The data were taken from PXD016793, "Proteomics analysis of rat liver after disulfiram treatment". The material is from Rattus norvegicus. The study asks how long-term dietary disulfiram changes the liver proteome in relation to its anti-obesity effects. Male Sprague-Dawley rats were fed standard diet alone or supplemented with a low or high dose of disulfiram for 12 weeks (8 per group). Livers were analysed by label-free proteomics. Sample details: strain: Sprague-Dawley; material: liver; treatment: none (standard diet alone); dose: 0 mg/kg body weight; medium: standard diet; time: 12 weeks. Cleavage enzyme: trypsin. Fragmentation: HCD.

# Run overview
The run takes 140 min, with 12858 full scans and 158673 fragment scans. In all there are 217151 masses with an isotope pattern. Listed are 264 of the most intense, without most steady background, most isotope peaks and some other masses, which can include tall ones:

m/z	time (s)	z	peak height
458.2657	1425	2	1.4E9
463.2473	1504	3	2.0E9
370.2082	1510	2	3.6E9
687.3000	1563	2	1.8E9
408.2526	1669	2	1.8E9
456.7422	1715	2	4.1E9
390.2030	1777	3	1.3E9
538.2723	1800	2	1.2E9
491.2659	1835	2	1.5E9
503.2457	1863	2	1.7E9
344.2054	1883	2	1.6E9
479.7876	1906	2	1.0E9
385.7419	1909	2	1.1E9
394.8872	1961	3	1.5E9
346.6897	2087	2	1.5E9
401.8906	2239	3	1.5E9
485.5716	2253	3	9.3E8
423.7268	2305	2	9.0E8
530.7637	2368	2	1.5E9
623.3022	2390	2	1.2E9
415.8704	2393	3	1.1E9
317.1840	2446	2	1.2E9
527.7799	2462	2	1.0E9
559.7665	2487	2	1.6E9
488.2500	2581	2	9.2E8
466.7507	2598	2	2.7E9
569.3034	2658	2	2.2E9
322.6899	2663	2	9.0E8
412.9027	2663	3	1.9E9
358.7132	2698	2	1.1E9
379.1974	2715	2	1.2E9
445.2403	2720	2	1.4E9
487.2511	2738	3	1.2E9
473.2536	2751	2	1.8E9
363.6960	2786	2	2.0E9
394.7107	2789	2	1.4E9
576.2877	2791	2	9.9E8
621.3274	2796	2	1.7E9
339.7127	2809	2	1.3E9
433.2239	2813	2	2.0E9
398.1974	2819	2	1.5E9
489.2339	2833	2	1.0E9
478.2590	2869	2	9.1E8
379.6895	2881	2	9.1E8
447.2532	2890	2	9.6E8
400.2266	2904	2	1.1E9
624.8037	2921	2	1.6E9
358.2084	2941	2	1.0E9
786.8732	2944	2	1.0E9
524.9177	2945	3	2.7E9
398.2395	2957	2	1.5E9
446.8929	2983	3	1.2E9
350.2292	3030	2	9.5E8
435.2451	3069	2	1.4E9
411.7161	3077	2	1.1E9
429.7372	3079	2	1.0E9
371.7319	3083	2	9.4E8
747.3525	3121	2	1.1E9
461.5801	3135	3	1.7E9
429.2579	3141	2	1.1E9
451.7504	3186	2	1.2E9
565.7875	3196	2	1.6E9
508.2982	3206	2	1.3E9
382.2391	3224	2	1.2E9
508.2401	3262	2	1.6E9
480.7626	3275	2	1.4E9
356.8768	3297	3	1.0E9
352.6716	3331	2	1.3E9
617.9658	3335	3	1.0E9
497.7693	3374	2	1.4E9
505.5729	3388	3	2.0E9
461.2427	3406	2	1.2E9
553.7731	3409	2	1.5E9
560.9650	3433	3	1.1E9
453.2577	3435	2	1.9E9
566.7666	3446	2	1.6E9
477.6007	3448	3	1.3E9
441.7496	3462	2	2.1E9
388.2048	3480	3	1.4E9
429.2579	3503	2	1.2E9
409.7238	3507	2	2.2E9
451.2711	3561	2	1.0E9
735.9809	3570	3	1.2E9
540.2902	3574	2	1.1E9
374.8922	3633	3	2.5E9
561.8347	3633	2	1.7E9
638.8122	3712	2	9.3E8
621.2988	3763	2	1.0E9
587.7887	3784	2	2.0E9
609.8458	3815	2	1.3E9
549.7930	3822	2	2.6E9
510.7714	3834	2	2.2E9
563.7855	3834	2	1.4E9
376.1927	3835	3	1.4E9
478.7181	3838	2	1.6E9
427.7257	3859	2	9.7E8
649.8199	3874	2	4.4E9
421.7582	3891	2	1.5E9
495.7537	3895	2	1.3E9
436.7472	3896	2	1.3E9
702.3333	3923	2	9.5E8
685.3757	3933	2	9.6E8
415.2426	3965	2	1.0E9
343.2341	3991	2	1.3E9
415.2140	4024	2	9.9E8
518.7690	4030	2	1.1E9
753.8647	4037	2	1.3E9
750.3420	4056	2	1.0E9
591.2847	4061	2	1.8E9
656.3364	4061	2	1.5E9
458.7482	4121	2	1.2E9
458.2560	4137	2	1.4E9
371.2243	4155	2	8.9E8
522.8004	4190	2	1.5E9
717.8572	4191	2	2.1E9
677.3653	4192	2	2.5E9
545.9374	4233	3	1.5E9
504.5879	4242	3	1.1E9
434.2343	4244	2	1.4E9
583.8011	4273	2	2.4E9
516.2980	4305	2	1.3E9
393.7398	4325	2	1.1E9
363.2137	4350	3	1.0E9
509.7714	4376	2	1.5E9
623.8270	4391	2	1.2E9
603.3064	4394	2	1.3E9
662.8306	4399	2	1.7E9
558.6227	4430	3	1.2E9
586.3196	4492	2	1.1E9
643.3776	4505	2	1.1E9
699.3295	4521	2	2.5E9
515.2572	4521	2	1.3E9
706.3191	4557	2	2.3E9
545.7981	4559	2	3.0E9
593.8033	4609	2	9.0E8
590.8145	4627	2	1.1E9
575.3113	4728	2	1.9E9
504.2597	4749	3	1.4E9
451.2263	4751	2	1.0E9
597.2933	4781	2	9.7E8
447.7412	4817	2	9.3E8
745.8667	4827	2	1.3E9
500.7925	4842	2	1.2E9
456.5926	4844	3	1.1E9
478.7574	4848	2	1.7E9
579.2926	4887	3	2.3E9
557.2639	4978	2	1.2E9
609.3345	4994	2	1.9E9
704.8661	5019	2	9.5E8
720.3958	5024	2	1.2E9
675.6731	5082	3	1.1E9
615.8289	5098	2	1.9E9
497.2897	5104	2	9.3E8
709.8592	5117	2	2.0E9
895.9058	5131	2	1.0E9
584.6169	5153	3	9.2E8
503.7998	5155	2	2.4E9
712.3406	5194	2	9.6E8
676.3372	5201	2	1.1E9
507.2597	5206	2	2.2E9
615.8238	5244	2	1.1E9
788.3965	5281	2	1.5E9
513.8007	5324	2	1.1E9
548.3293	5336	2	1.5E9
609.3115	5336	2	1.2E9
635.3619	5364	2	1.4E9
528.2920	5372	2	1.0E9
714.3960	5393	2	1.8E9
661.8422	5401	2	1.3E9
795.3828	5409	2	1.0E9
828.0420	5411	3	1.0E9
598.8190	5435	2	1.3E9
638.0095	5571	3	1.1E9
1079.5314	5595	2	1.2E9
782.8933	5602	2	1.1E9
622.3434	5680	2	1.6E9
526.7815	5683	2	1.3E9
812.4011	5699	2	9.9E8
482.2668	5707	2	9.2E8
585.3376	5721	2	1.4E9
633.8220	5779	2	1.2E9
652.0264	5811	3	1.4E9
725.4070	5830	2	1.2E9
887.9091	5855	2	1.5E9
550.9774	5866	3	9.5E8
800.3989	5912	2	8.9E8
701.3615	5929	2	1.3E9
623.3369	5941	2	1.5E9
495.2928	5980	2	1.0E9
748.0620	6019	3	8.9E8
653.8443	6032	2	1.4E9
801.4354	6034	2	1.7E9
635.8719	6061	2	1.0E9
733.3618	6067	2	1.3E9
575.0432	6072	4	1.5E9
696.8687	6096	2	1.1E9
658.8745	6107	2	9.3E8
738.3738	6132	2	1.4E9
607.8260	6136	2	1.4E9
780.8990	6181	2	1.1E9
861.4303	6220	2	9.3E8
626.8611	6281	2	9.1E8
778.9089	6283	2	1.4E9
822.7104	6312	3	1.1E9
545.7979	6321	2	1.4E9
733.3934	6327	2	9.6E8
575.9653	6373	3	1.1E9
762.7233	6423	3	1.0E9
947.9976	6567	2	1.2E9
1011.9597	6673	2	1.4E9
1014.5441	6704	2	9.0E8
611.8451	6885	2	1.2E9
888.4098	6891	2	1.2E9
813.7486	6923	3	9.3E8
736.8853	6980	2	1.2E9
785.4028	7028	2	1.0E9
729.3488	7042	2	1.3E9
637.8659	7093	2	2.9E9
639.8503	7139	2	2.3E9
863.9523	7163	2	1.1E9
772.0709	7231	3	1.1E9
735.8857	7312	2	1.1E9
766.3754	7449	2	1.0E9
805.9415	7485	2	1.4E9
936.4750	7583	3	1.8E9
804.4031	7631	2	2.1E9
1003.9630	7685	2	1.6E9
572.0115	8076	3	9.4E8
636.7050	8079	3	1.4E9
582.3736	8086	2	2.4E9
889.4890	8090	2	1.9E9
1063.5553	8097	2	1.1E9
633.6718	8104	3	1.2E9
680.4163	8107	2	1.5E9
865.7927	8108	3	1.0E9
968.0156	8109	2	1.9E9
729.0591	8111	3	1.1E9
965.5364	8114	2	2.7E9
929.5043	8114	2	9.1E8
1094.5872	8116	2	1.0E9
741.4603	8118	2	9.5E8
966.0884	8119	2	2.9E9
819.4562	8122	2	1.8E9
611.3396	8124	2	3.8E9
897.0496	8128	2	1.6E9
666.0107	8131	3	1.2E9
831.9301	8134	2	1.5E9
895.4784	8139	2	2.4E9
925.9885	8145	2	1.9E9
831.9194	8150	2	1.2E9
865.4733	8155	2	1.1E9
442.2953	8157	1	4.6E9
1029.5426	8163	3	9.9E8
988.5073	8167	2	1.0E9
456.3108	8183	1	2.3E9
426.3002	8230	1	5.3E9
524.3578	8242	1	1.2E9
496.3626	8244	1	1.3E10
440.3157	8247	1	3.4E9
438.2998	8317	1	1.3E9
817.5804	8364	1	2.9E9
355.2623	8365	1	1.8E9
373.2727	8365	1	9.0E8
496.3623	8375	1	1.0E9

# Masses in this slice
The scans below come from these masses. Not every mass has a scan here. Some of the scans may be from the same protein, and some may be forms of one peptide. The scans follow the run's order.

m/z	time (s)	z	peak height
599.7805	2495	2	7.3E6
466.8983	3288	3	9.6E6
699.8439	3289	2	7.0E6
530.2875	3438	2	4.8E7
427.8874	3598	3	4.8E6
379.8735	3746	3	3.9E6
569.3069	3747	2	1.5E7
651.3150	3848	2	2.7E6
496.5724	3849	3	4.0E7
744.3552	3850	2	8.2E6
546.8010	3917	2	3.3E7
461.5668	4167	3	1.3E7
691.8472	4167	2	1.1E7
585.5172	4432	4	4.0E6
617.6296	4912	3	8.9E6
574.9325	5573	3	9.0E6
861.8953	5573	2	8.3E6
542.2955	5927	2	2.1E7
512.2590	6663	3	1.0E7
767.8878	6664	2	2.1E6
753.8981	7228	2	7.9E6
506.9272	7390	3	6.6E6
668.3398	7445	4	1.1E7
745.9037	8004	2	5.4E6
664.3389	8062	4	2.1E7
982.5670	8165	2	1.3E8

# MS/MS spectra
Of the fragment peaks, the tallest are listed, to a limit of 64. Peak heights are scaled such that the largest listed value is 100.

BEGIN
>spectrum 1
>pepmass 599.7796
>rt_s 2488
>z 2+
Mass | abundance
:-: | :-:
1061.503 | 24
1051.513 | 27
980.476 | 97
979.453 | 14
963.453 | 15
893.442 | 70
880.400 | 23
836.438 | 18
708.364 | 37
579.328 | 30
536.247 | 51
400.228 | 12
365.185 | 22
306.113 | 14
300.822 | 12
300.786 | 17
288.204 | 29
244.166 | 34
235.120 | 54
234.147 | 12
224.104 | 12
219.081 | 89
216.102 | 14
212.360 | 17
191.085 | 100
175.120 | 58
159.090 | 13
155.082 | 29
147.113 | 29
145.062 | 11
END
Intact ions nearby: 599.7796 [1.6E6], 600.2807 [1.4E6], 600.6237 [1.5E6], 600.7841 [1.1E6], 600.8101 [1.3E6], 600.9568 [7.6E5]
Match: M(ox)ASGQEYQIR
Chance of being right: 99%
Protein: Sterol 12alpha-hydroxylase P450 (Cyp8b1, Q9WVT5)
Peaks accounted for: 175.120 y1 | 288.204 y2 | 579.328 y4 | 708.364 y5 | 836.438 y6 | 893.442 y7 | 980.476 y8 | 1051.513 y9 | 219.081 b2 | 306.113 b3 | 963.453 y8-NH3 | 155.082 b2-CH4SO | 191.085 a2 | 145.062 int SG

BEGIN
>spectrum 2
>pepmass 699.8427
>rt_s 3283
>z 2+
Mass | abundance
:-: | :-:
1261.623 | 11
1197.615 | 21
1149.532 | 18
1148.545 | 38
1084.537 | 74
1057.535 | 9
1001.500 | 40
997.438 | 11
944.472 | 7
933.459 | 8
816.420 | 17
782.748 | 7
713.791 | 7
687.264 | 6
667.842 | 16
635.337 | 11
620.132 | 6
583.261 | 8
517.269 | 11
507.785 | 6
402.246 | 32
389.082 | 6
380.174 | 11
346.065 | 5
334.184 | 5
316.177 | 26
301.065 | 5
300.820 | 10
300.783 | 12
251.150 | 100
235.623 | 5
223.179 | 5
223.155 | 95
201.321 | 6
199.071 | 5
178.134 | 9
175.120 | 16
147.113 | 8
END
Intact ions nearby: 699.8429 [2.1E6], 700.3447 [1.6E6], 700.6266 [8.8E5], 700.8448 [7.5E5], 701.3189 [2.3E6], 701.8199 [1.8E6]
Match: HLM(ox)GQGLEDLNR
Chance of being right: 99%
Protein: Sterol 12alpha-hydroxylase P450 (Cyp8b1, Q9WVT5)
Peaks accounted for: 175.120 y1 | 402.246 y3 | 517.269 y4 | 816.420 y7 | 944.472 y8 | 1001.500 y9 | 1148.545 y10 | 1261.623 y11 | 251.150 b2 | 583.261 b5 | 997.438 b9 | 1084.537 y10-CH4SO | 1197.615 y11-CH4SO | 334.184 b3-CH4SO | 380.174 b3-H2O | 223.155 a2 | 667.842 parent-CH4SO²⁺

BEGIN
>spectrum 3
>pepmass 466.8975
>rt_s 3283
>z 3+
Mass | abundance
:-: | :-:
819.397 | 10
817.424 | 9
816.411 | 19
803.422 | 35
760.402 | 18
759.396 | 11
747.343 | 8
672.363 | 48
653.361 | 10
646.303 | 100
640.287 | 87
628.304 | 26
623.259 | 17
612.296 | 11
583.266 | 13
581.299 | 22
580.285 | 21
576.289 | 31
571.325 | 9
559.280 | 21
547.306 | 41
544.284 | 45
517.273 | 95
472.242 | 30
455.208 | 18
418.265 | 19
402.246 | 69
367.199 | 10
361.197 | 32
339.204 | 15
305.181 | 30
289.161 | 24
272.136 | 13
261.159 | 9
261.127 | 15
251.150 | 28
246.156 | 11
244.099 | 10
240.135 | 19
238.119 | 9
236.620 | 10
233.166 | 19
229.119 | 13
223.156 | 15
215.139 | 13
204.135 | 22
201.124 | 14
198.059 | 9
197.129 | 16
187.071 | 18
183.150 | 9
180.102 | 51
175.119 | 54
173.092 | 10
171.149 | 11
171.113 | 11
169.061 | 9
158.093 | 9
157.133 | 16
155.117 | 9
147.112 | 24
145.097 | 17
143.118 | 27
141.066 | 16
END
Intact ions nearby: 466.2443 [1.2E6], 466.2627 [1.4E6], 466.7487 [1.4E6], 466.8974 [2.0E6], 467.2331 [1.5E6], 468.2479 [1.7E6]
The same neutral mass as scan 2, at another charge and at about the same time. Shared peaks include that scan's b2, b5, y1, y3 and y4.
Match: HLM(ox)GQGLEDLNR
Chance of being right: 99%
Protein: Sterol 12alpha-hydroxylase P450 (Cyp8b1, Q9WVT5)
Peaks accounted for: 175.119 y1 | 289.161 y2 | 402.246 y3 | 517.273 y4 | 759.396 y6 | 251.150 b2 | 455.208 b4 | 583.266 b5 | 640.287 b6 | 158.093 y1-NH3 | 272.136 y2-NH3 | 628.304 y5-H2O | 576.289 b6-CH4SO | 623.259 b6-NH3 | 223.156 a2 | 612.296 a6 | 143.118 int GL-CO | 171.113 int GL | 201.124 int DL-CO | 229.119 int DL | 261.127 int LM(ox)

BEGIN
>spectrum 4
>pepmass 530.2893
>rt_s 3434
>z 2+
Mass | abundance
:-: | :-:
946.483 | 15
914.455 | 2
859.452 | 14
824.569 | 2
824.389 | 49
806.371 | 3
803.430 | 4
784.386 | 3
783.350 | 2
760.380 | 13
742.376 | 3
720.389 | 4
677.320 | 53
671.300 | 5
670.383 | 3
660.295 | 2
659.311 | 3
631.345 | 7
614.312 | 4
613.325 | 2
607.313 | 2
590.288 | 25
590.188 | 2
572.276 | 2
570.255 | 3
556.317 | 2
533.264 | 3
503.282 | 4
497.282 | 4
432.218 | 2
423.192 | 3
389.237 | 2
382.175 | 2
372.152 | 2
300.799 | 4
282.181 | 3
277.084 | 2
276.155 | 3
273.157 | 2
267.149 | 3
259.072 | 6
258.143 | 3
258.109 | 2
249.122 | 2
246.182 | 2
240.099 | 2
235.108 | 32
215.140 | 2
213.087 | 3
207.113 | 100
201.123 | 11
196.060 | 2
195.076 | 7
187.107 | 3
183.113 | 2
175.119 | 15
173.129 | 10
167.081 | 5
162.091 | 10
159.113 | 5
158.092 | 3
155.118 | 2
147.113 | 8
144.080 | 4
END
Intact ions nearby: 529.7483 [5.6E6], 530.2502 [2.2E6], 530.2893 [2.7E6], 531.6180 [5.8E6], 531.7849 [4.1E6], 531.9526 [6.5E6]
Match: LSVEQNLEK
Chance of being right: 99%
Protein: Sterol 12alpha-hydroxylase P450 (Cyp8b1, Q9WVT5)
Peaks accounted for: 147.113 y1 | 276.155 y2 | 389.237 y3 | 503.282 y4 | 631.345 y5 | 760.380 y6 | 859.452 y7 | 946.483 y8 | 201.123 b2 | 258.143 y2-H2O | 613.325 y5-H2O | 614.312 y5-NH3 | 742.376 y6-H2O | 183.113 b2-H2O | 282.181 b3-H2O | 173.129 a2 | 372.152 int EQN

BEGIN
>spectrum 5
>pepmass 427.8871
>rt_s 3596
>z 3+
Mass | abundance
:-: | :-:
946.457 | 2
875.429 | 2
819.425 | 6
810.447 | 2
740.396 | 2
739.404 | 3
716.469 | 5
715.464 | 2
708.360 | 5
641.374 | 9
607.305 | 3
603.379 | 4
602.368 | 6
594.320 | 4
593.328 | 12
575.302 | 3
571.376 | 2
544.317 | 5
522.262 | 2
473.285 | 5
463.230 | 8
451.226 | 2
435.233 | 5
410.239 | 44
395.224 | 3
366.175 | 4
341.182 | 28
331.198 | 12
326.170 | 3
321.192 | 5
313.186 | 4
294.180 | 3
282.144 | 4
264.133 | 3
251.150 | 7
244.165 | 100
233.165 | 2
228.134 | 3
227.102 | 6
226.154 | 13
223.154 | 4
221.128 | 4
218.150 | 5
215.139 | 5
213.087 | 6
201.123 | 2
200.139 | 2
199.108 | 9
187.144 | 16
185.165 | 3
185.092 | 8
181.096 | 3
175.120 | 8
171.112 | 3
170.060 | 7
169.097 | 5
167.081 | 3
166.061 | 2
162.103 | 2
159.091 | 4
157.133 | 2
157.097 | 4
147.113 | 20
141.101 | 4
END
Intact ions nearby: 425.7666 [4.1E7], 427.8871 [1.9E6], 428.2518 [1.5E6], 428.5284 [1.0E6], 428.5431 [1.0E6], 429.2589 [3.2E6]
Match: PDIHPEPTTFK
Chance of being right: 85%
Not ruled out: other (prob. 15%)
Protein: Sterol 12alpha-hydroxylase P450 (Cyp8b1, Q9WVT5)
Peaks accounted for: 147.113 y1 | 294.180 y2 | 395.224 y3 | 593.328 y5 | 819.425 y7 | 213.087 b2 | 326.170 b3 | 463.230 b4 | 185.092 a2 | 435.233 a4

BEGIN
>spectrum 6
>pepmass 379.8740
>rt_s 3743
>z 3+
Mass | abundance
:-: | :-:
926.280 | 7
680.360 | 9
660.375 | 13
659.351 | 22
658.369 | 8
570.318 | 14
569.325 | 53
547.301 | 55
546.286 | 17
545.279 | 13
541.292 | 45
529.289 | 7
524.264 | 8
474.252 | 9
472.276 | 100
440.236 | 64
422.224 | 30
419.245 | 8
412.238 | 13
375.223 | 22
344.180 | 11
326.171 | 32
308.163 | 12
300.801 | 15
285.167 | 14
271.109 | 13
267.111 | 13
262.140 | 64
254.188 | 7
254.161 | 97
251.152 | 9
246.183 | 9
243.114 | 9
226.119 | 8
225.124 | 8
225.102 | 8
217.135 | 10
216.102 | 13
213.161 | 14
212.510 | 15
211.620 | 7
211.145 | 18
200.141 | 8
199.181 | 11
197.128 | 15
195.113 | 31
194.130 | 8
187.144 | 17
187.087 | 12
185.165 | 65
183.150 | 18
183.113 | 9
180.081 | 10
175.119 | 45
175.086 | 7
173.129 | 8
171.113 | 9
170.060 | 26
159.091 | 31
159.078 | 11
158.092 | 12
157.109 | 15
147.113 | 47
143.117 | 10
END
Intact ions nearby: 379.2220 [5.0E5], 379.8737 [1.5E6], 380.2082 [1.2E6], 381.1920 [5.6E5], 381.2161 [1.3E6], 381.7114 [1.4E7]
Match: RPWEPPLDK
Chance of being right: 99%
Protein: Sterol 12alpha-hydroxylase P450 (Cyp8b1, Q9WVT5)
Peaks accounted for: 147.113 y1 | 262.140 y2 | 375.223 y3 | 472.276 y4 | 569.325 y5 | 285.167 y5²⁺ | 254.161 b2 | 440.236 b3 | 680.360 y6-H2O | 422.224 b3-H2O | 211.620 b3-H2O²⁺ | 183.150 int PL-CO | 195.113 int PP | 211.145 int PL | 326.171 int PLD | 159.091 immonium W

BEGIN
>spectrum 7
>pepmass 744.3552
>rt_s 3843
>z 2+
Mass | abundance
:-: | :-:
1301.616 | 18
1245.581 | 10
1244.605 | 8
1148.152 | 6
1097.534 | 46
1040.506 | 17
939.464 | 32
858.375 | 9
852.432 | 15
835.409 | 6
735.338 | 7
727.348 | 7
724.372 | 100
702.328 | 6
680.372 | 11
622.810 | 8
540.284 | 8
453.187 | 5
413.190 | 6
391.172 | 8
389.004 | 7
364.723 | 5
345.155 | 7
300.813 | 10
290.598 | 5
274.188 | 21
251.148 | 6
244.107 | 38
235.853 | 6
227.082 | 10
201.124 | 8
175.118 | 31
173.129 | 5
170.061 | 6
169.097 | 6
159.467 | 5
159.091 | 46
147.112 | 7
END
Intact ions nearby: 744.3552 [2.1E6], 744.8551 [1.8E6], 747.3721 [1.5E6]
Match: WGFGTSQPSHEVR
Chance of being right: 99%
Protein: Sterol 12alpha-hydroxylase P450 (Cyp8b1, Q9WVT5)
Peaks accounted for: 175.118 y1 | 274.188 y2 | 540.284 y4 | 724.372 y6 | 852.432 y7 | 939.464 y8 | 1040.506 y9 | 1097.534 y10 | 1244.605 y11 | 622.810 y11²⁺ | 1301.616 y12 | 244.107 b2 | 391.172 b3 | 835.409 y7-NH3 | 735.338 parent-H2O²⁺ | 159.091 immonium W

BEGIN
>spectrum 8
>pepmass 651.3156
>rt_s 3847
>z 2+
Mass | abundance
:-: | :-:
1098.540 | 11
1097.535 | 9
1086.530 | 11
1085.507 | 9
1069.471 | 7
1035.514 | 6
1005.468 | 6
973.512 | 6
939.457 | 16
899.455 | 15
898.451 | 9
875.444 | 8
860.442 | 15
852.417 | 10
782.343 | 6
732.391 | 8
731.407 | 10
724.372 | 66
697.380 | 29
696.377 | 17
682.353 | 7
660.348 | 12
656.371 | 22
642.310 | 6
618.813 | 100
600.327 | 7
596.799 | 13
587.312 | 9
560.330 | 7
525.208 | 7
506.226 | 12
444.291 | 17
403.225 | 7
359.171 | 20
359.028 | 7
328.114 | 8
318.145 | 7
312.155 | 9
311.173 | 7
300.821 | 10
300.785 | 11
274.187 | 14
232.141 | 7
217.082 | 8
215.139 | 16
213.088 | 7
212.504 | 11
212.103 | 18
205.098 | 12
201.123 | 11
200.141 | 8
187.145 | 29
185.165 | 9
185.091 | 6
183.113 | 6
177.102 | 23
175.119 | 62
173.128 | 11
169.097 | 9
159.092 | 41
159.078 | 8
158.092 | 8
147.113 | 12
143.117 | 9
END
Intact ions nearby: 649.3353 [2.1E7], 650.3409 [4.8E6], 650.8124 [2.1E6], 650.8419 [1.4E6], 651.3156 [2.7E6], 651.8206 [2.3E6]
Compared with scan 7, the neutral mass is about 186.08 Da lighter. The two peak together, so the shorter may have broken off the longer in the ion source. Recurring here: that scan's y1, y2, y6, y7, y8 and y10. Shifted by that mass: that scan's b3 to 205.098 (b2 here).
Match: GFGTSQPSHEVR
Chance of being right: 99%
Protein: Sterol 12alpha-hydroxylase P450 (Cyp8b1, Q9WVT5)
Peaks accounted for: 175.119 y1 | 274.187 y2 | 403.225 y3 | 724.372 y6 | 852.417 y7 | 939.457 y8 | 1097.535 y10 | 205.098 b2 | 158.092 y1-NH3 | 177.102 a2 | 642.310 parent-H2O²⁺ | 1098.540 y10 iso1

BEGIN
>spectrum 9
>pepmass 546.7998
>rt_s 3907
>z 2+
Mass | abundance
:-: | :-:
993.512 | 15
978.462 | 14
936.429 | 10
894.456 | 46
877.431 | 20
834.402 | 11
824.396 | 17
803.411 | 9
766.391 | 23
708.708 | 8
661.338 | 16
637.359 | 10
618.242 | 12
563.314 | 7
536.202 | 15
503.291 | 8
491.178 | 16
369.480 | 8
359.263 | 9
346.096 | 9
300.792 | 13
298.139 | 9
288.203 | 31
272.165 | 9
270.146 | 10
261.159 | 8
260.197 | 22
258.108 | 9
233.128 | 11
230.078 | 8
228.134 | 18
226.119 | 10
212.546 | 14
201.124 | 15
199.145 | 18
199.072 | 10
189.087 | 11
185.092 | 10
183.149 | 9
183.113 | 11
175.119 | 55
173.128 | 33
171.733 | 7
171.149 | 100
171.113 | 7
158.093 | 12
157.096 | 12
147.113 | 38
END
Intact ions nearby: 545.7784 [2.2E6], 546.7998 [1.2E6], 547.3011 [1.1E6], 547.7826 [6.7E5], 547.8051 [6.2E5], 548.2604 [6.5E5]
Match: VVQEDYVLK
Chance of being right: 99%
Protein: Sterol 12alpha-hydroxylase P450 (Cyp8b1, Q9WVT5)
Peaks accounted for: 147.113 y1 | 260.197 y2 | 359.263 y3 | 637.359 y5 | 766.391 y6 | 894.456 y7 | 993.512 y8 | 199.145 b2 | 877.431 y7-NH3 | 171.149 a2 | 536.202 int QEDY

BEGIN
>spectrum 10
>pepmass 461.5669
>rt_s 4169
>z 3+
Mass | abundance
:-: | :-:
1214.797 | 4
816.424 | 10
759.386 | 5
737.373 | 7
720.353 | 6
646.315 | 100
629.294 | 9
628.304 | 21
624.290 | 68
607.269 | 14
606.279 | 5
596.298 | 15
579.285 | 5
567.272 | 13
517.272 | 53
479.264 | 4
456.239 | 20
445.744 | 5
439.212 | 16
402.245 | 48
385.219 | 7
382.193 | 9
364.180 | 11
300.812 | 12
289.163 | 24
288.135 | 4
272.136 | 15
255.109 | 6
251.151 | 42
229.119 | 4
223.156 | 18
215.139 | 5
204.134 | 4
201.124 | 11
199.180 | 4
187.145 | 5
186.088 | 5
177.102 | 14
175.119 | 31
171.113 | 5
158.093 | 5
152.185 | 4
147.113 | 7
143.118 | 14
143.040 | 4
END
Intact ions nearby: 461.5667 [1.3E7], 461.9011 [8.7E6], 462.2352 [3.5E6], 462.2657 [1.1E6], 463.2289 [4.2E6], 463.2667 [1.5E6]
Compared with scan 3, this peptide measures about 15.99 Da lighter. The peaks in common include scan 3's b2, y1, y2, y3, y4 and y6. Shifted by that mass: scan 3's b4 to 439.212, b5 to 567.272, b6 to 624.290.
Match: HLMGQGLEDLNR
Chance of being right: 99%
Protein: Sterol 12alpha-hydroxylase P450 (Cyp8b1, Q9WVT5)
Peaks accounted for: 175.119 y1 | 289.163 y2 | 402.245 y3 | 517.272 y4 | 646.315 y5 | 759.386 y6 | 816.424 y7 | 251.151 b2 | 382.193 b3 | 439.212 b4 | 567.272 b5 | 624.290 b6 | 737.373 b7 | 158.093 y1-NH3 | 272.136 y2-NH3 | 385.219 y3-NH3 | 628.304 y5-H2O | 629.294 y5-NH3 | 364.180 b3-H2O | 606.279 b6-H2O | 607.269 b6-NH3 | 720.353 b7-NH3 | 223.156 a2 | 596.298 a6 | 143.118 int GL-CO | 171.113 int GL | 186.088 int GQ | 201.124 int DL-CO | 229.119 int DL

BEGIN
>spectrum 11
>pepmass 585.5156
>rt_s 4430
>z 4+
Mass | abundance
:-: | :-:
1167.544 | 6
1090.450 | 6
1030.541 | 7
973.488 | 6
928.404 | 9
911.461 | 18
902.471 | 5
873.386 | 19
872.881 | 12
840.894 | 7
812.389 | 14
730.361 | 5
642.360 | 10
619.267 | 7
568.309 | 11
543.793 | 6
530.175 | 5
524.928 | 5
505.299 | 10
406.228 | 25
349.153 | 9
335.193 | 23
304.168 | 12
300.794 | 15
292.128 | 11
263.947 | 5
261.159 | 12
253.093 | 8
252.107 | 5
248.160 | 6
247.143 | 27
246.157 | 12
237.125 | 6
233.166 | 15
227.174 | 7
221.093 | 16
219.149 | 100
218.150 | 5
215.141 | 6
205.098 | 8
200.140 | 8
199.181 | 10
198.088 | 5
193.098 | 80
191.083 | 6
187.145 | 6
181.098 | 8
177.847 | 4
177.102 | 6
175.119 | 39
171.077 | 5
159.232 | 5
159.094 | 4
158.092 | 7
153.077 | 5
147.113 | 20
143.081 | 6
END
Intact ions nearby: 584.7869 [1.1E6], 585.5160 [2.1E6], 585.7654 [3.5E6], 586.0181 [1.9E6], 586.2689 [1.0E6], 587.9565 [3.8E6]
Match: VFGYQSMDEDHQM(ox)LHVASTK
Chance of being right: 98%
Protein: Sterol 12alpha-hydroxylase P450 (Cyp8b1, Q9WVT5)
Peaks accounted for: 147.113 y1 | 248.160 y2 | 335.193 y3 | 406.228 y4 | 505.299 y5 | 642.360 y6 | 902.471 y8 | 1030.541 y9 | 872.881 y15²⁺ | 247.143 b2 | 304.168 b3 | 928.404 b8 | 159.094 y3-H2O²⁺ | 219.149 a2 | 349.153 int GYQ | 873.386 y15²⁺ iso1

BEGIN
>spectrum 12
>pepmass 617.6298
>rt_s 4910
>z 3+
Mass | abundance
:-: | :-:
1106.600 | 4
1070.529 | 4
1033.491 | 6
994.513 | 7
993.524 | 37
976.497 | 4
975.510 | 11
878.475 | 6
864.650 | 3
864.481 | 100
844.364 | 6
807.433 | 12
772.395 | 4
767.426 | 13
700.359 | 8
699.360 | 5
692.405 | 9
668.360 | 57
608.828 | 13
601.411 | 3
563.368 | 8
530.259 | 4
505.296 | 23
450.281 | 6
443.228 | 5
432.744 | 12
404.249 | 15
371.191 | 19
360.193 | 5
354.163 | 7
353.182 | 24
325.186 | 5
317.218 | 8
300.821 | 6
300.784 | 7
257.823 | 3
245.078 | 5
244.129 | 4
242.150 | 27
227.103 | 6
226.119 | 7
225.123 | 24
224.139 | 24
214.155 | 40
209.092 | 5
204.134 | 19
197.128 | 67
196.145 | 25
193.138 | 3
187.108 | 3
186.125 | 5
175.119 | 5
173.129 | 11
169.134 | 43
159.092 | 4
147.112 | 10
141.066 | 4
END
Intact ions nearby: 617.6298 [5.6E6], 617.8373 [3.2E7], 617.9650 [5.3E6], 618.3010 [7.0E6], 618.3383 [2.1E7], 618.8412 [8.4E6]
Match: DKEQDLDEADELFRK
Chance of being right: 90%
Protein: Sterol 12alpha-hydroxylase P450 (Cyp8b1, Q9WVT5)
Peaks accounted for: 147.112 y1 | 450.281 y3 | 563.368 y4 | 692.405 y5 | 807.433 y6 | 878.475 y7 | 244.129 b2 | 844.364 b7 | 226.119 b2-H2O | 227.103 b2-NH3
Further peaks fit a co-eluting peptide: QLEPVYTSLGK [z=2] - 204.134 y2 | 242.150 b2 | 317.218 y3 | 371.191 b3 | 404.249 y4 | 505.296 y5 | 668.360 y6 | 767.426 y7 | 864.481 y8 | 993.524 y9 | 1106.600 y10

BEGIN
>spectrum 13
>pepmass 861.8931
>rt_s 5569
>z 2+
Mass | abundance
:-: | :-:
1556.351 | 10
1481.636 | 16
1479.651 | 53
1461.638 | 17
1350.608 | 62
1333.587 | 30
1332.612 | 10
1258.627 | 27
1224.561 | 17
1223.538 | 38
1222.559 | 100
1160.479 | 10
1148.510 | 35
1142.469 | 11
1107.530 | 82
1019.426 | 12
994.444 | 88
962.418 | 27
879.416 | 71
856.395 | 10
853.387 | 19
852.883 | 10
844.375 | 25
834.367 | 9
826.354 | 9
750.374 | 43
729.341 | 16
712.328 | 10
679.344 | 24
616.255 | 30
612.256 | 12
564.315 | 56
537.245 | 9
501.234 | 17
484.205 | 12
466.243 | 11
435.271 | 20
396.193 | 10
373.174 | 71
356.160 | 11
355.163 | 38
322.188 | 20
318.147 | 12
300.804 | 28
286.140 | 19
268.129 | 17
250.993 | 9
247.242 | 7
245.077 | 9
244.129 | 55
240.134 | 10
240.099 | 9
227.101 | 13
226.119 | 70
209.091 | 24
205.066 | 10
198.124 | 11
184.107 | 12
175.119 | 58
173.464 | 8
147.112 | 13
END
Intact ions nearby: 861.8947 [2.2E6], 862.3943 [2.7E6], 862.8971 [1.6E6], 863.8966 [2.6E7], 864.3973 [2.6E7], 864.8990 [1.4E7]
Compared with scan 12, this peptide measures about 128.10 Da lighter. Shared peaks include that scan's b2 and b7. Shifted by that mass: that scan's y3 to 322.188 (y2 here), y4 to 435.271 (y3 here), y5 to 564.315 (y4 here), y6 to 679.344 (y5 here), y7 to 750.374 (y6 here).
Match: DKEQDLDEADELFR
Chance of being right: 99%
Protein: Sterol 12alpha-hydroxylase P450 (Cyp8b1, Q9WVT5)
Peaks accounted for: 175.119 y1 | 322.188 y2 | 435.271 y3 | 564.315 y4 | 679.344 y5 | 750.374 y6 | 879.416 y7 | 994.444 y8 | 1107.530 y9 | 1222.559 y10 | 1350.608 y11 | 1479.651 y12 | 244.129 b2 | 373.174 b3 | 501.234 b4 | 616.255 b5 | 729.341 b6 | 844.375 b7 | 1332.612 y11-H2O | 1333.587 y11-NH3 | 1461.638 y12-H2O | 226.119 b2-H2O | 227.101 b2-NH3 | 355.163 b3-H2O | 484.205 b4-NH3 | 712.328 b6-NH3 | 826.354 b7-H2O | 1142.469 b10-NH3 | 852.883 parent-H2O²⁺ | 853.387 parent-NH3²⁺ | 245.077 int DE

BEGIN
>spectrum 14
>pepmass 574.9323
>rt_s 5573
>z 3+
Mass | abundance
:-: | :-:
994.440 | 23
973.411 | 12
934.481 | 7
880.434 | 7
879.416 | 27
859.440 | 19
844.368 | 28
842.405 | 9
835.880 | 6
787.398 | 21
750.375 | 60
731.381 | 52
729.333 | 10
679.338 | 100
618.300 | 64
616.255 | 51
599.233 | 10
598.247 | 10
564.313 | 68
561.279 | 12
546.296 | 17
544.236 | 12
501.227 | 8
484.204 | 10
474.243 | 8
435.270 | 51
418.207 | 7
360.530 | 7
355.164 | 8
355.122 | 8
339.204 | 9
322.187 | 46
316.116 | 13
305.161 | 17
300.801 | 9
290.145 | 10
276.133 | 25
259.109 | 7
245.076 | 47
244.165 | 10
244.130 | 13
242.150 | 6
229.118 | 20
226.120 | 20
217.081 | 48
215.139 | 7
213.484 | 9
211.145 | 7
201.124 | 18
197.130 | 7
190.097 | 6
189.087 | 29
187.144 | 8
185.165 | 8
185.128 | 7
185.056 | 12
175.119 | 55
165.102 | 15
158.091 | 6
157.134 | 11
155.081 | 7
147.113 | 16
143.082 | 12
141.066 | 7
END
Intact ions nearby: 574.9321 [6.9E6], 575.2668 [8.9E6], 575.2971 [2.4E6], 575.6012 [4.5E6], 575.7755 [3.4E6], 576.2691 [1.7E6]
Same neutral mass as scan 13, at another charge and at about the same time. The peaks in common include scan 13's y1, y2, y3, y4, y5, y6, y7 and y8.
Match: DKEQDLDEADELFR
Chance of being right: 99%
Protein: Sterol 12alpha-hydroxylase P450 (Cyp8b1, Q9WVT5)
Peaks accounted for: 175.119 y1 | 322.187 y2 | 435.270 y3 | 564.313 y4 | 679.338 y5 | 750.375 y6 | 879.416 y7 | 994.440 y8 | 244.130 b2 | 501.227 b4 | 616.255 b5 | 729.333 b6 | 844.368 b7 | 973.411 b8 | 158.091 y1-NH3 | 305.161 y2-NH3 | 546.296 y4-H2O | 226.120 b2-H2O | 355.164 b3-H2O | 484.204 b4-NH3 | 598.247 b5-H2O | 599.233 b5-NH3 | 201.124 int DL-CO | 217.081 int DE-CO | 229.118 int DL | 245.076 int DE

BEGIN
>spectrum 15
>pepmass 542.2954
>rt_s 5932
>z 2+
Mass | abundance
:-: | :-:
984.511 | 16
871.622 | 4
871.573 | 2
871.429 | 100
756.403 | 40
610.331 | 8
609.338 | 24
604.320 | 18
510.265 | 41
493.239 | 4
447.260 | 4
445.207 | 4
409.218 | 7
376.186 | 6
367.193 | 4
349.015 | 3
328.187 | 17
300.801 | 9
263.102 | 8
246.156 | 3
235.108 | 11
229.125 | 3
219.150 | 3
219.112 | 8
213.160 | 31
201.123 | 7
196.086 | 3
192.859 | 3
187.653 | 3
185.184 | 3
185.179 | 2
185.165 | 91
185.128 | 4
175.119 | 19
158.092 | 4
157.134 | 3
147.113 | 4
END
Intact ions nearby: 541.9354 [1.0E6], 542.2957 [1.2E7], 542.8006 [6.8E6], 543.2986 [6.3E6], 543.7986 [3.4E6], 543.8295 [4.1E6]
Match: VLDFVTYAR
Chance of being right: 99%
Protein: Sterol 12alpha-hydroxylase P450 (Cyp8b1, Q9WVT5)
Peaks accounted for: 175.119 y1 | 246.156 y2 | 409.218 y3 | 510.265 y4 | 609.338 y5 | 756.403 y6 | 871.429 y7 | 984.511 y8 | 213.160 b2 | 328.187 b3 | 158.092 y1-NH3 | 493.239 y4-NH3 | 185.165 a2 | 201.123 int VT | 235.108 int YA | 263.102 int DF | 376.186 int LDF

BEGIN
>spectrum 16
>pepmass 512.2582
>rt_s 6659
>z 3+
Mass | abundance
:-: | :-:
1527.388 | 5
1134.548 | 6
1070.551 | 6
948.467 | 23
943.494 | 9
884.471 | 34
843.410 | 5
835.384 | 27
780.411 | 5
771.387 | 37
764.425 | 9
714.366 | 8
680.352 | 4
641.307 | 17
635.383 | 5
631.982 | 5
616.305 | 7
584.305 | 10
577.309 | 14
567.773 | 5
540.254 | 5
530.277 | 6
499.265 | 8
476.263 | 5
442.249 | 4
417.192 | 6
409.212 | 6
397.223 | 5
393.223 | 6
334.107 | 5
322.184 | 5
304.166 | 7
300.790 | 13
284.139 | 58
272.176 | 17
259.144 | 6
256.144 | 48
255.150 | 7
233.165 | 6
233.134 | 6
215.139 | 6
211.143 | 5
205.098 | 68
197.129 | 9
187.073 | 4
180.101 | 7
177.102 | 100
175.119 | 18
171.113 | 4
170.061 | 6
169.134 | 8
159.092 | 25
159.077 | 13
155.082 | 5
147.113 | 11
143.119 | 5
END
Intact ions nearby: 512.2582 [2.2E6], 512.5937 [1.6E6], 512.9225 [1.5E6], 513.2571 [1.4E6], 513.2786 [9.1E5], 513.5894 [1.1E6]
Match: GFVPWLGHTM(ox)AFR
Chance of being right: 99%
Protein: Sterol 12alpha-hydroxylase P450 (Cyp8b1, Q9WVT5)
Peaks accounted for: 175.119 y1 | 322.184 y2 | 393.223 y3 | 540.254 y4 | 641.307 y5 | 835.384 y7 | 948.467 y8 | 1134.548 y9 | 567.773 y9²⁺ | 616.305 y10²⁺ | 205.098 b2 | 304.166 b3 | 476.263 y4-CH4SO | 577.309 y5-CH4SO | 714.366 y6-CH4SO | 771.387 y7-CH4SO | 884.471 y8-CH4SO | 1070.551 y9-CH4SO | 584.305 y10-CH4SO²⁺ | 177.102 a2 | 143.119 int LG-CO | 169.134 int VP-CO | 171.113 int LG | 197.129 int VP | 256.144 int PW-CO | 284.139 int PW | 397.223 int PWL | 530.277 int FVPW | 159.092 immonium W

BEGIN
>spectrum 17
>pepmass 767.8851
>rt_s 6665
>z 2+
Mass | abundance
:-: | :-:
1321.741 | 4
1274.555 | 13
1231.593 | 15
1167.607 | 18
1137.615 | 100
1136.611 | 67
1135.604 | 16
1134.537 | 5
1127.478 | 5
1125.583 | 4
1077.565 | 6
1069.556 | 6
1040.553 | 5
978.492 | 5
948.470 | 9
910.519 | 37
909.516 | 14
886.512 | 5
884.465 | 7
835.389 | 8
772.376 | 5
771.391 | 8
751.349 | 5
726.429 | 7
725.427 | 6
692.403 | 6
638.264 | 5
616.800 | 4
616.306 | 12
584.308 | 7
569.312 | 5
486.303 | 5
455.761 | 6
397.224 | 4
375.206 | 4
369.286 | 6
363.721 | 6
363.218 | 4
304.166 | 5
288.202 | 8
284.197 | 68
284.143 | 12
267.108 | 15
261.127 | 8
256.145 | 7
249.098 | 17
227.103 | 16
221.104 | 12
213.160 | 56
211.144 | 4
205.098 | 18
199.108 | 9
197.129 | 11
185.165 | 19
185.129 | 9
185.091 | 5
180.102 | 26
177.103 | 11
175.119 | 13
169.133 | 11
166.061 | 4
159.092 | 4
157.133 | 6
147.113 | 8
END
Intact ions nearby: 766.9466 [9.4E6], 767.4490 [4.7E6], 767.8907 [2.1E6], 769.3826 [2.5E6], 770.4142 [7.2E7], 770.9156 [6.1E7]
Same neutral mass as scan 16, at another charge and at about the same time. Shared peaks include that scan's b2, b3, y1, y7, y8, y9 and y10²⁺.
Match: GFVPWLGHTM(ox)AFR
Chance of being right: 90%
Protein: Sterol 12alpha-hydroxylase P450 (Cyp8b1, Q9WVT5)
Peaks accounted for: 175.119 y1 | 835.389 y7 | 948.470 y8 | 1134.537 y9 | 1231.593 y10 | 616.306 y10²⁺ | 205.098 b2 | 304.166 b3 | 771.391 y7-CH4SO | 1167.607 y10-CH4SO | 584.308 y10-CH4SO²⁺ | 177.103 a2 | 159.092 immonium W
Further peaks fit a co-eluting peptide: VLALPEPSPAAPTLR [z=2] - 213.160 b2 | 284.197 b3 | 288.202 y2 | 486.303 y4 | 725.427 y7 | 909.516 y9 | 1135.604 y11

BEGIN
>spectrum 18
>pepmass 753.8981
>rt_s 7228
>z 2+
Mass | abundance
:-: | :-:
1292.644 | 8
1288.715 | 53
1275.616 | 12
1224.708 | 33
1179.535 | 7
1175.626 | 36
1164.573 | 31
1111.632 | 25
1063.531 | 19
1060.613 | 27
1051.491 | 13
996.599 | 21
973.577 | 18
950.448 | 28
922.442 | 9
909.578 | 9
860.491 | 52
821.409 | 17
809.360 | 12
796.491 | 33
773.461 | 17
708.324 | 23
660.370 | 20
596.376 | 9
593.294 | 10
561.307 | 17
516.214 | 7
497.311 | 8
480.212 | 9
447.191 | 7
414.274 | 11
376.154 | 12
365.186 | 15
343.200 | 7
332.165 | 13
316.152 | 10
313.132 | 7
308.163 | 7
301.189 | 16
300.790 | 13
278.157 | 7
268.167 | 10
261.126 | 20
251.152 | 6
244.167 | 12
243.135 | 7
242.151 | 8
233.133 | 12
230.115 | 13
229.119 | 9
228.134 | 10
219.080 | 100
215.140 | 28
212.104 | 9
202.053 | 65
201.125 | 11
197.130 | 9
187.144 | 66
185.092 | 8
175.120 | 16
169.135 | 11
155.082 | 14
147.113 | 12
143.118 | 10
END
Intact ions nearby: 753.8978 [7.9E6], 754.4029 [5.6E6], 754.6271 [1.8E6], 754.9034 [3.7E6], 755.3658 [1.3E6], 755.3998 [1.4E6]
Match: AM(ox)LDSLSLVM(ox)LGPK
Chance of being right: 99%
Protein: Sterol 12alpha-hydroxylase P450 (Cyp8b1, Q9WVT5)
Peaks accounted for: 147.113 y1 | 244.167 y2 | 301.189 y3 | 414.274 y4 | 561.307 y5 | 660.370 y6 | 773.461 y7 | 860.491 y8 | 973.577 y9 | 1060.613 y10 | 1175.626 y11 | 1288.715 y12 | 219.080 b2 | 332.165 b3 | 447.191 b4 | 497.311 y5-CH4SO | 596.376 y6-CH4SO | 796.491 y8-CH4SO | 909.578 y9-CH4SO | 1111.632 y11-CH4SO | 155.082 b2-CH4SO | 268.167 b3-CH4SO | 516.214 b5-H2O | 316.152 int LDS | 376.154 int M(ox)LD
Further peaks fit a co-eluting peptide: TLQTLEIDLDSMK [z=2] - 215.140 b2 | 343.200 b3 | 365.186 y3 | 480.212 y4 | 593.294 y5 | 708.324 y6 | 821.409 y7 | 950.448 y8 | 1063.531 y9 | 1292.644 y11

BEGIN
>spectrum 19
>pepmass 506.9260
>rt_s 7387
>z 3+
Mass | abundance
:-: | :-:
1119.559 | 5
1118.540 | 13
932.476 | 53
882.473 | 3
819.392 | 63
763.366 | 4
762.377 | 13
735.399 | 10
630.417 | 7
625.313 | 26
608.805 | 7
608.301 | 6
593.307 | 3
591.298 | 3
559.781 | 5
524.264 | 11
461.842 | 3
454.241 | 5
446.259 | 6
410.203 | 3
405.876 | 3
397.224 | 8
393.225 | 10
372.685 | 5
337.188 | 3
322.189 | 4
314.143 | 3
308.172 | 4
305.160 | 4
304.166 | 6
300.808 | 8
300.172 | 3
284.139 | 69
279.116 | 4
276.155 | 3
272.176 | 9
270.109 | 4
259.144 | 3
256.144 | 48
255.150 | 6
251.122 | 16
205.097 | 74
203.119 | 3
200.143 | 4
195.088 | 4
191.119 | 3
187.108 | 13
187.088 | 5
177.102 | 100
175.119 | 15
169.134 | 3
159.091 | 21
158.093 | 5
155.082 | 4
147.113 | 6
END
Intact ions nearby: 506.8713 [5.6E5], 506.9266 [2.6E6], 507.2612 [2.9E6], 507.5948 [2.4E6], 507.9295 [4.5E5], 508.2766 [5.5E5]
Compared with scan 16, this peptide measures about 16.00 Da lighter. Recurring here: scan 16's b2, b3, y1, y2 and y3. Shifted by that mass, divided by the ion's charge: that scan's y4 to 524.264, y5 to 625.313, y7 to 819.392, y8 to 932.476, y9²⁺ to 559.781.
Match: GFVPWLGHTMAFR
Chance of being right: 99%
Protein: Sterol 12alpha-hydroxylase P450 (Cyp8b1, Q9WVT5)
Peaks accounted for: 175.119 y1 | 322.189 y2 | 393.225 y3 | 524.264 y4 | 625.313 y5 | 762.377 y6 | 819.392 y7 | 410.203 y7²⁺ | 932.476 y8 | 559.781 y9²⁺ | 405.876 y10³⁺ | 205.097 b2 | 304.166 b3 | 158.093 y1-NH3 | 305.160 y2-NH3 | 372.685 y6-H2O²⁺ | 187.088 b2-H2O | 177.102 a2 | 195.088 int GH | 256.144 int PW-CO | 272.176 int WL-CO | 284.139 int PW | 300.172 int WL | 308.172 int LGH | 397.224 int PWL | 159.091 immonium W

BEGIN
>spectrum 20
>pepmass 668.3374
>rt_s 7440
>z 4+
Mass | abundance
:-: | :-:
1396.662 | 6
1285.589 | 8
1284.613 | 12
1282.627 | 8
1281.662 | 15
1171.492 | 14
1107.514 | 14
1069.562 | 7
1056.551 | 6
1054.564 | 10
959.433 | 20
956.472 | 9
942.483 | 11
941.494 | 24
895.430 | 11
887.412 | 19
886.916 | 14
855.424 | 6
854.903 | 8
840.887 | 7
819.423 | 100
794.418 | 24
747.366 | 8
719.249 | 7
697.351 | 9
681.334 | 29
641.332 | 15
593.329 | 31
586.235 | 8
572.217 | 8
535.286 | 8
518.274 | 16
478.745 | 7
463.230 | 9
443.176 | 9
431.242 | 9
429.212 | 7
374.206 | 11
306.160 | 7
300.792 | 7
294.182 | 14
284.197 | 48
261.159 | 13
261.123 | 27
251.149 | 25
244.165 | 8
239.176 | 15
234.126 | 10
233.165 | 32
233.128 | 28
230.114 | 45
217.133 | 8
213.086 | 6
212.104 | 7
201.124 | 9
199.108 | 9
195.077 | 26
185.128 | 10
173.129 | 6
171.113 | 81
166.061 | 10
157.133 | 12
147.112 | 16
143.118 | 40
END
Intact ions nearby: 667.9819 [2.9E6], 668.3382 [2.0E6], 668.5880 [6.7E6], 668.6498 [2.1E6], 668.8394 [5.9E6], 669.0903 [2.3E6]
Against scan 5, the neutral mass is about 1388.68 Da heavier. Recurring here: scan 5's y1, y2, y5 and y7.
Match: VALFPYLSVHM(ox)DPDIHPEPTTFK
Chance of being right: 99%
Protein: Sterol 12alpha-hydroxylase P450 (Cyp8b1, Q9WVT5)
Peaks accounted for: 147.112 y1 | 294.182 y2 | 593.329 y5 | 819.423 y7 | 956.472 y8 | 478.745 y8²⁺ | 1069.562 y9 | 535.286 y9²⁺ | 1281.662 y11 | 641.332 y11²⁺ | 1396.662 y12 | 840.887 y14²⁺ | 747.366 y19³⁺ | 171.113 b2 | 284.197 b3 | 143.118 a2 | 374.206 int PYL | 463.230 int PDIH
Further peaks fit a co-eluting peptide: TQPTDEEM(ox)LFIYSHFK [z=3] - 230.114 b2 | 431.242 y3 | 518.274 y4 | 681.334 y5 | 794.418 y6

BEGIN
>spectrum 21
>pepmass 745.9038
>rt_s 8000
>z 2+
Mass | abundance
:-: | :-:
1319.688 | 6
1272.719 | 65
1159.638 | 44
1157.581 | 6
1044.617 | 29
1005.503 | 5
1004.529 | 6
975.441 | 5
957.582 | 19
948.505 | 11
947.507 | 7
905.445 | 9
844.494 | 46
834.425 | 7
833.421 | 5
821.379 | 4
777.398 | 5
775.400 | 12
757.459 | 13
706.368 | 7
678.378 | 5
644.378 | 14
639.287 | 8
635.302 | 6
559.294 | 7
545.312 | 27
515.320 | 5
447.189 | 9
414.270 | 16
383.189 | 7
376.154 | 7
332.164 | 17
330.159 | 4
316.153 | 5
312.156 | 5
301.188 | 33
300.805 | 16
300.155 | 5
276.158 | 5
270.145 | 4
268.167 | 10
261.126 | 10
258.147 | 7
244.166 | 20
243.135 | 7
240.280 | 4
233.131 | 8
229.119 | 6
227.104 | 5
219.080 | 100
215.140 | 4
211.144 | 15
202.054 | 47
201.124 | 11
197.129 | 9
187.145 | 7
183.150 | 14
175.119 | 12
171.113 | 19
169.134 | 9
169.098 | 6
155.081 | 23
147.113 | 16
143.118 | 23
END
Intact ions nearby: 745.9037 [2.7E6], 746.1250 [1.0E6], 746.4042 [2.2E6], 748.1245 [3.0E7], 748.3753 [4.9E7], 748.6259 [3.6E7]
Against scan 18, the neutral mass is about 15.99 Da lighter. Recurring here: that scan's b2, b3, b4, y1, y2, y3 and y4. Shifted by that mass: that scan's y5 to 545.312, y6 to 644.378, y7 to 757.459, y8 to 844.494, y9 to 957.582.
Match: AM(ox)LDSLSLVMLGPK
Chance of being right: 99%
Protein: Sterol 12alpha-hydroxylase P450 (Cyp8b1, Q9WVT5)
Peaks accounted for: 147.113 y1 | 244.166 y2 | 301.188 y3 | 414.270 y4 | 545.312 y5 | 644.378 y6 | 757.459 y7 | 844.494 y8 | 957.582 y9 | 1044.617 y10 | 1159.638 y11 | 1272.719 y12 | 219.080 b2 | 332.164 b3 | 447.189 b4 | 155.081 b2-CH4SO | 268.167 b3-CH4SO | 143.118 int LG-CO | 171.113 int LG | 201.124 int SL | 229.119 int LD | 233.131 int M(ox)L-CO | 261.126 int M(ox)L | 376.154 int M(ox)LD

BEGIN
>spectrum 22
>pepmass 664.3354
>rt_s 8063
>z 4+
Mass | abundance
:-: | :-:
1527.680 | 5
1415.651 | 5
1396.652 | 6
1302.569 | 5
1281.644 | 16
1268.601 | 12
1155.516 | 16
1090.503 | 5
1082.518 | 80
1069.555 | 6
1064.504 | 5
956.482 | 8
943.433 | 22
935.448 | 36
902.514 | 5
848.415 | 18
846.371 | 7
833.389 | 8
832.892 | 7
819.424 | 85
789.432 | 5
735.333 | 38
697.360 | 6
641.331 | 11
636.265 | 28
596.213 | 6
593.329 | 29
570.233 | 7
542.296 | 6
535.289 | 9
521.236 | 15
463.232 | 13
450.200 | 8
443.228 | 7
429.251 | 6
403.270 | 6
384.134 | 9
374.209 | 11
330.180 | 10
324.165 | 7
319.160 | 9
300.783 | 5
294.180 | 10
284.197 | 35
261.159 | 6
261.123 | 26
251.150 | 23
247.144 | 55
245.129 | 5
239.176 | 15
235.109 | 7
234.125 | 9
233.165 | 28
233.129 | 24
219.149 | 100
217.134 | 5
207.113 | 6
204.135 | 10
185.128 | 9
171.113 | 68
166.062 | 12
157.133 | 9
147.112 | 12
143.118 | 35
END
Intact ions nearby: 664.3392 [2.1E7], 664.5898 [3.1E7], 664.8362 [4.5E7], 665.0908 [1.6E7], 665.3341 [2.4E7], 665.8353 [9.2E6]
Compared with scan 20, this peptide measures about 16.01 Da lighter. Shared peaks include scan 20's y2, y5, y7, y8, y9, y9²⁺, y11 and y11²⁺. Shifted by that mass, divided by the ion's charge: that scan's y14²⁺ to 832.892.
Match: VALFPYLSVHMDPDIHPEPTTFK
Chance of being right: 90%
Protein: Sterol 12alpha-hydroxylase P450 (Cyp8b1, Q9WVT5)
Peaks accounted for: 147.112 y1 | 294.180 y2 | 593.329 y5 | 819.424 y7 | 956.482 y8 | 1069.555 y9 | 535.289 y9²⁺ | 1281.644 y11 | 641.331 y11²⁺ | 832.892 y14²⁺ | 171.113 b2 | 284.197 b3 | 143.118 a2 | 324.165 int SVH | 374.209 int PYL | 384.134 int HMD | 429.251 int ALFP | 463.232 int PDIH | 833.389 y14²⁺ iso1

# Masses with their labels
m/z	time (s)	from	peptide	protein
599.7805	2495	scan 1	M(ox)ASGQEYQIR	Cyp8b1
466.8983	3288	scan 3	HLM(ox)GQGLEDLNR	Cyp8b1
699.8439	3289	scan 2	HLM(ox)GQGLEDLNR	Cyp8b1
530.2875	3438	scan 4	LSVEQNLEK	Cyp8b1
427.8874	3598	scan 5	PDIHPEPTTFK	Cyp8b1
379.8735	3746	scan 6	RPWEPPLDK	Cyp8b1
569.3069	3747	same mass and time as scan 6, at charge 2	RPWEPPLDK	Cyp8b1
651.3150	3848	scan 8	GFGTSQPSHEVR	Cyp8b1
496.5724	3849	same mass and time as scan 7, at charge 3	WGFGTSQPSHEVR	Cyp8b1
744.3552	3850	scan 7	WGFGTSQPSHEVR	Cyp8b1
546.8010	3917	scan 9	VVQEDYVLK	Cyp8b1
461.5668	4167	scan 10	HLMGQGLEDLNR	Cyp8b1
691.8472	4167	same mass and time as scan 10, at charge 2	HLMGQGLEDLNR	Cyp8b1
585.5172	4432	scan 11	VFGYQSMDEDHQM(ox)LHVASTK	Cyp8b1
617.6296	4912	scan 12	DKEQDLDEADELFRK	Cyp8b1
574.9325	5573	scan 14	DKEQDLDEADELFR	Cyp8b1
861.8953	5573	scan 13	DKEQDLDEADELFR	Cyp8b1
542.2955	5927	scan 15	VLDFVTYAR	Cyp8b1
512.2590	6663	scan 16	GFVPWLGHTM(ox)AFR	Cyp8b1
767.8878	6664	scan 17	GFVPWLGHTM(ox)AFR	Cyp8b1
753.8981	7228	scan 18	AM(ox)LDSLSLVM(ox)LGPK	Cyp8b1
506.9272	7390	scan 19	GFVPWLGHTMAFR	Cyp8b1
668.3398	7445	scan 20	VALFPYLSVHM(ox)DPDIHPEPTTFK	Cyp8b1
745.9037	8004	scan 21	AM(ox)LDSLSLVMLGPK	Cyp8b1
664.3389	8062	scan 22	VALFPYLSVHMDPDIHPEPTTFK	Cyp8b1
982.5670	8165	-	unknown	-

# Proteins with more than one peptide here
- Scans 1, 2, 3, 4, 5, 6, 7, 8, 9, 10, 11, 12, 13, 14, 15, 16, 17, 18, 19, 20, 21 and 22: 15 peptides of Sterol 12alpha-hydroxylase P450 (Cyp8b1, Q9WVT5). These scans cover residues 27-48, 94-102, 108-153, 189-203, 238-246, 357-375, 380-402 and 478-490 of its 499 residues.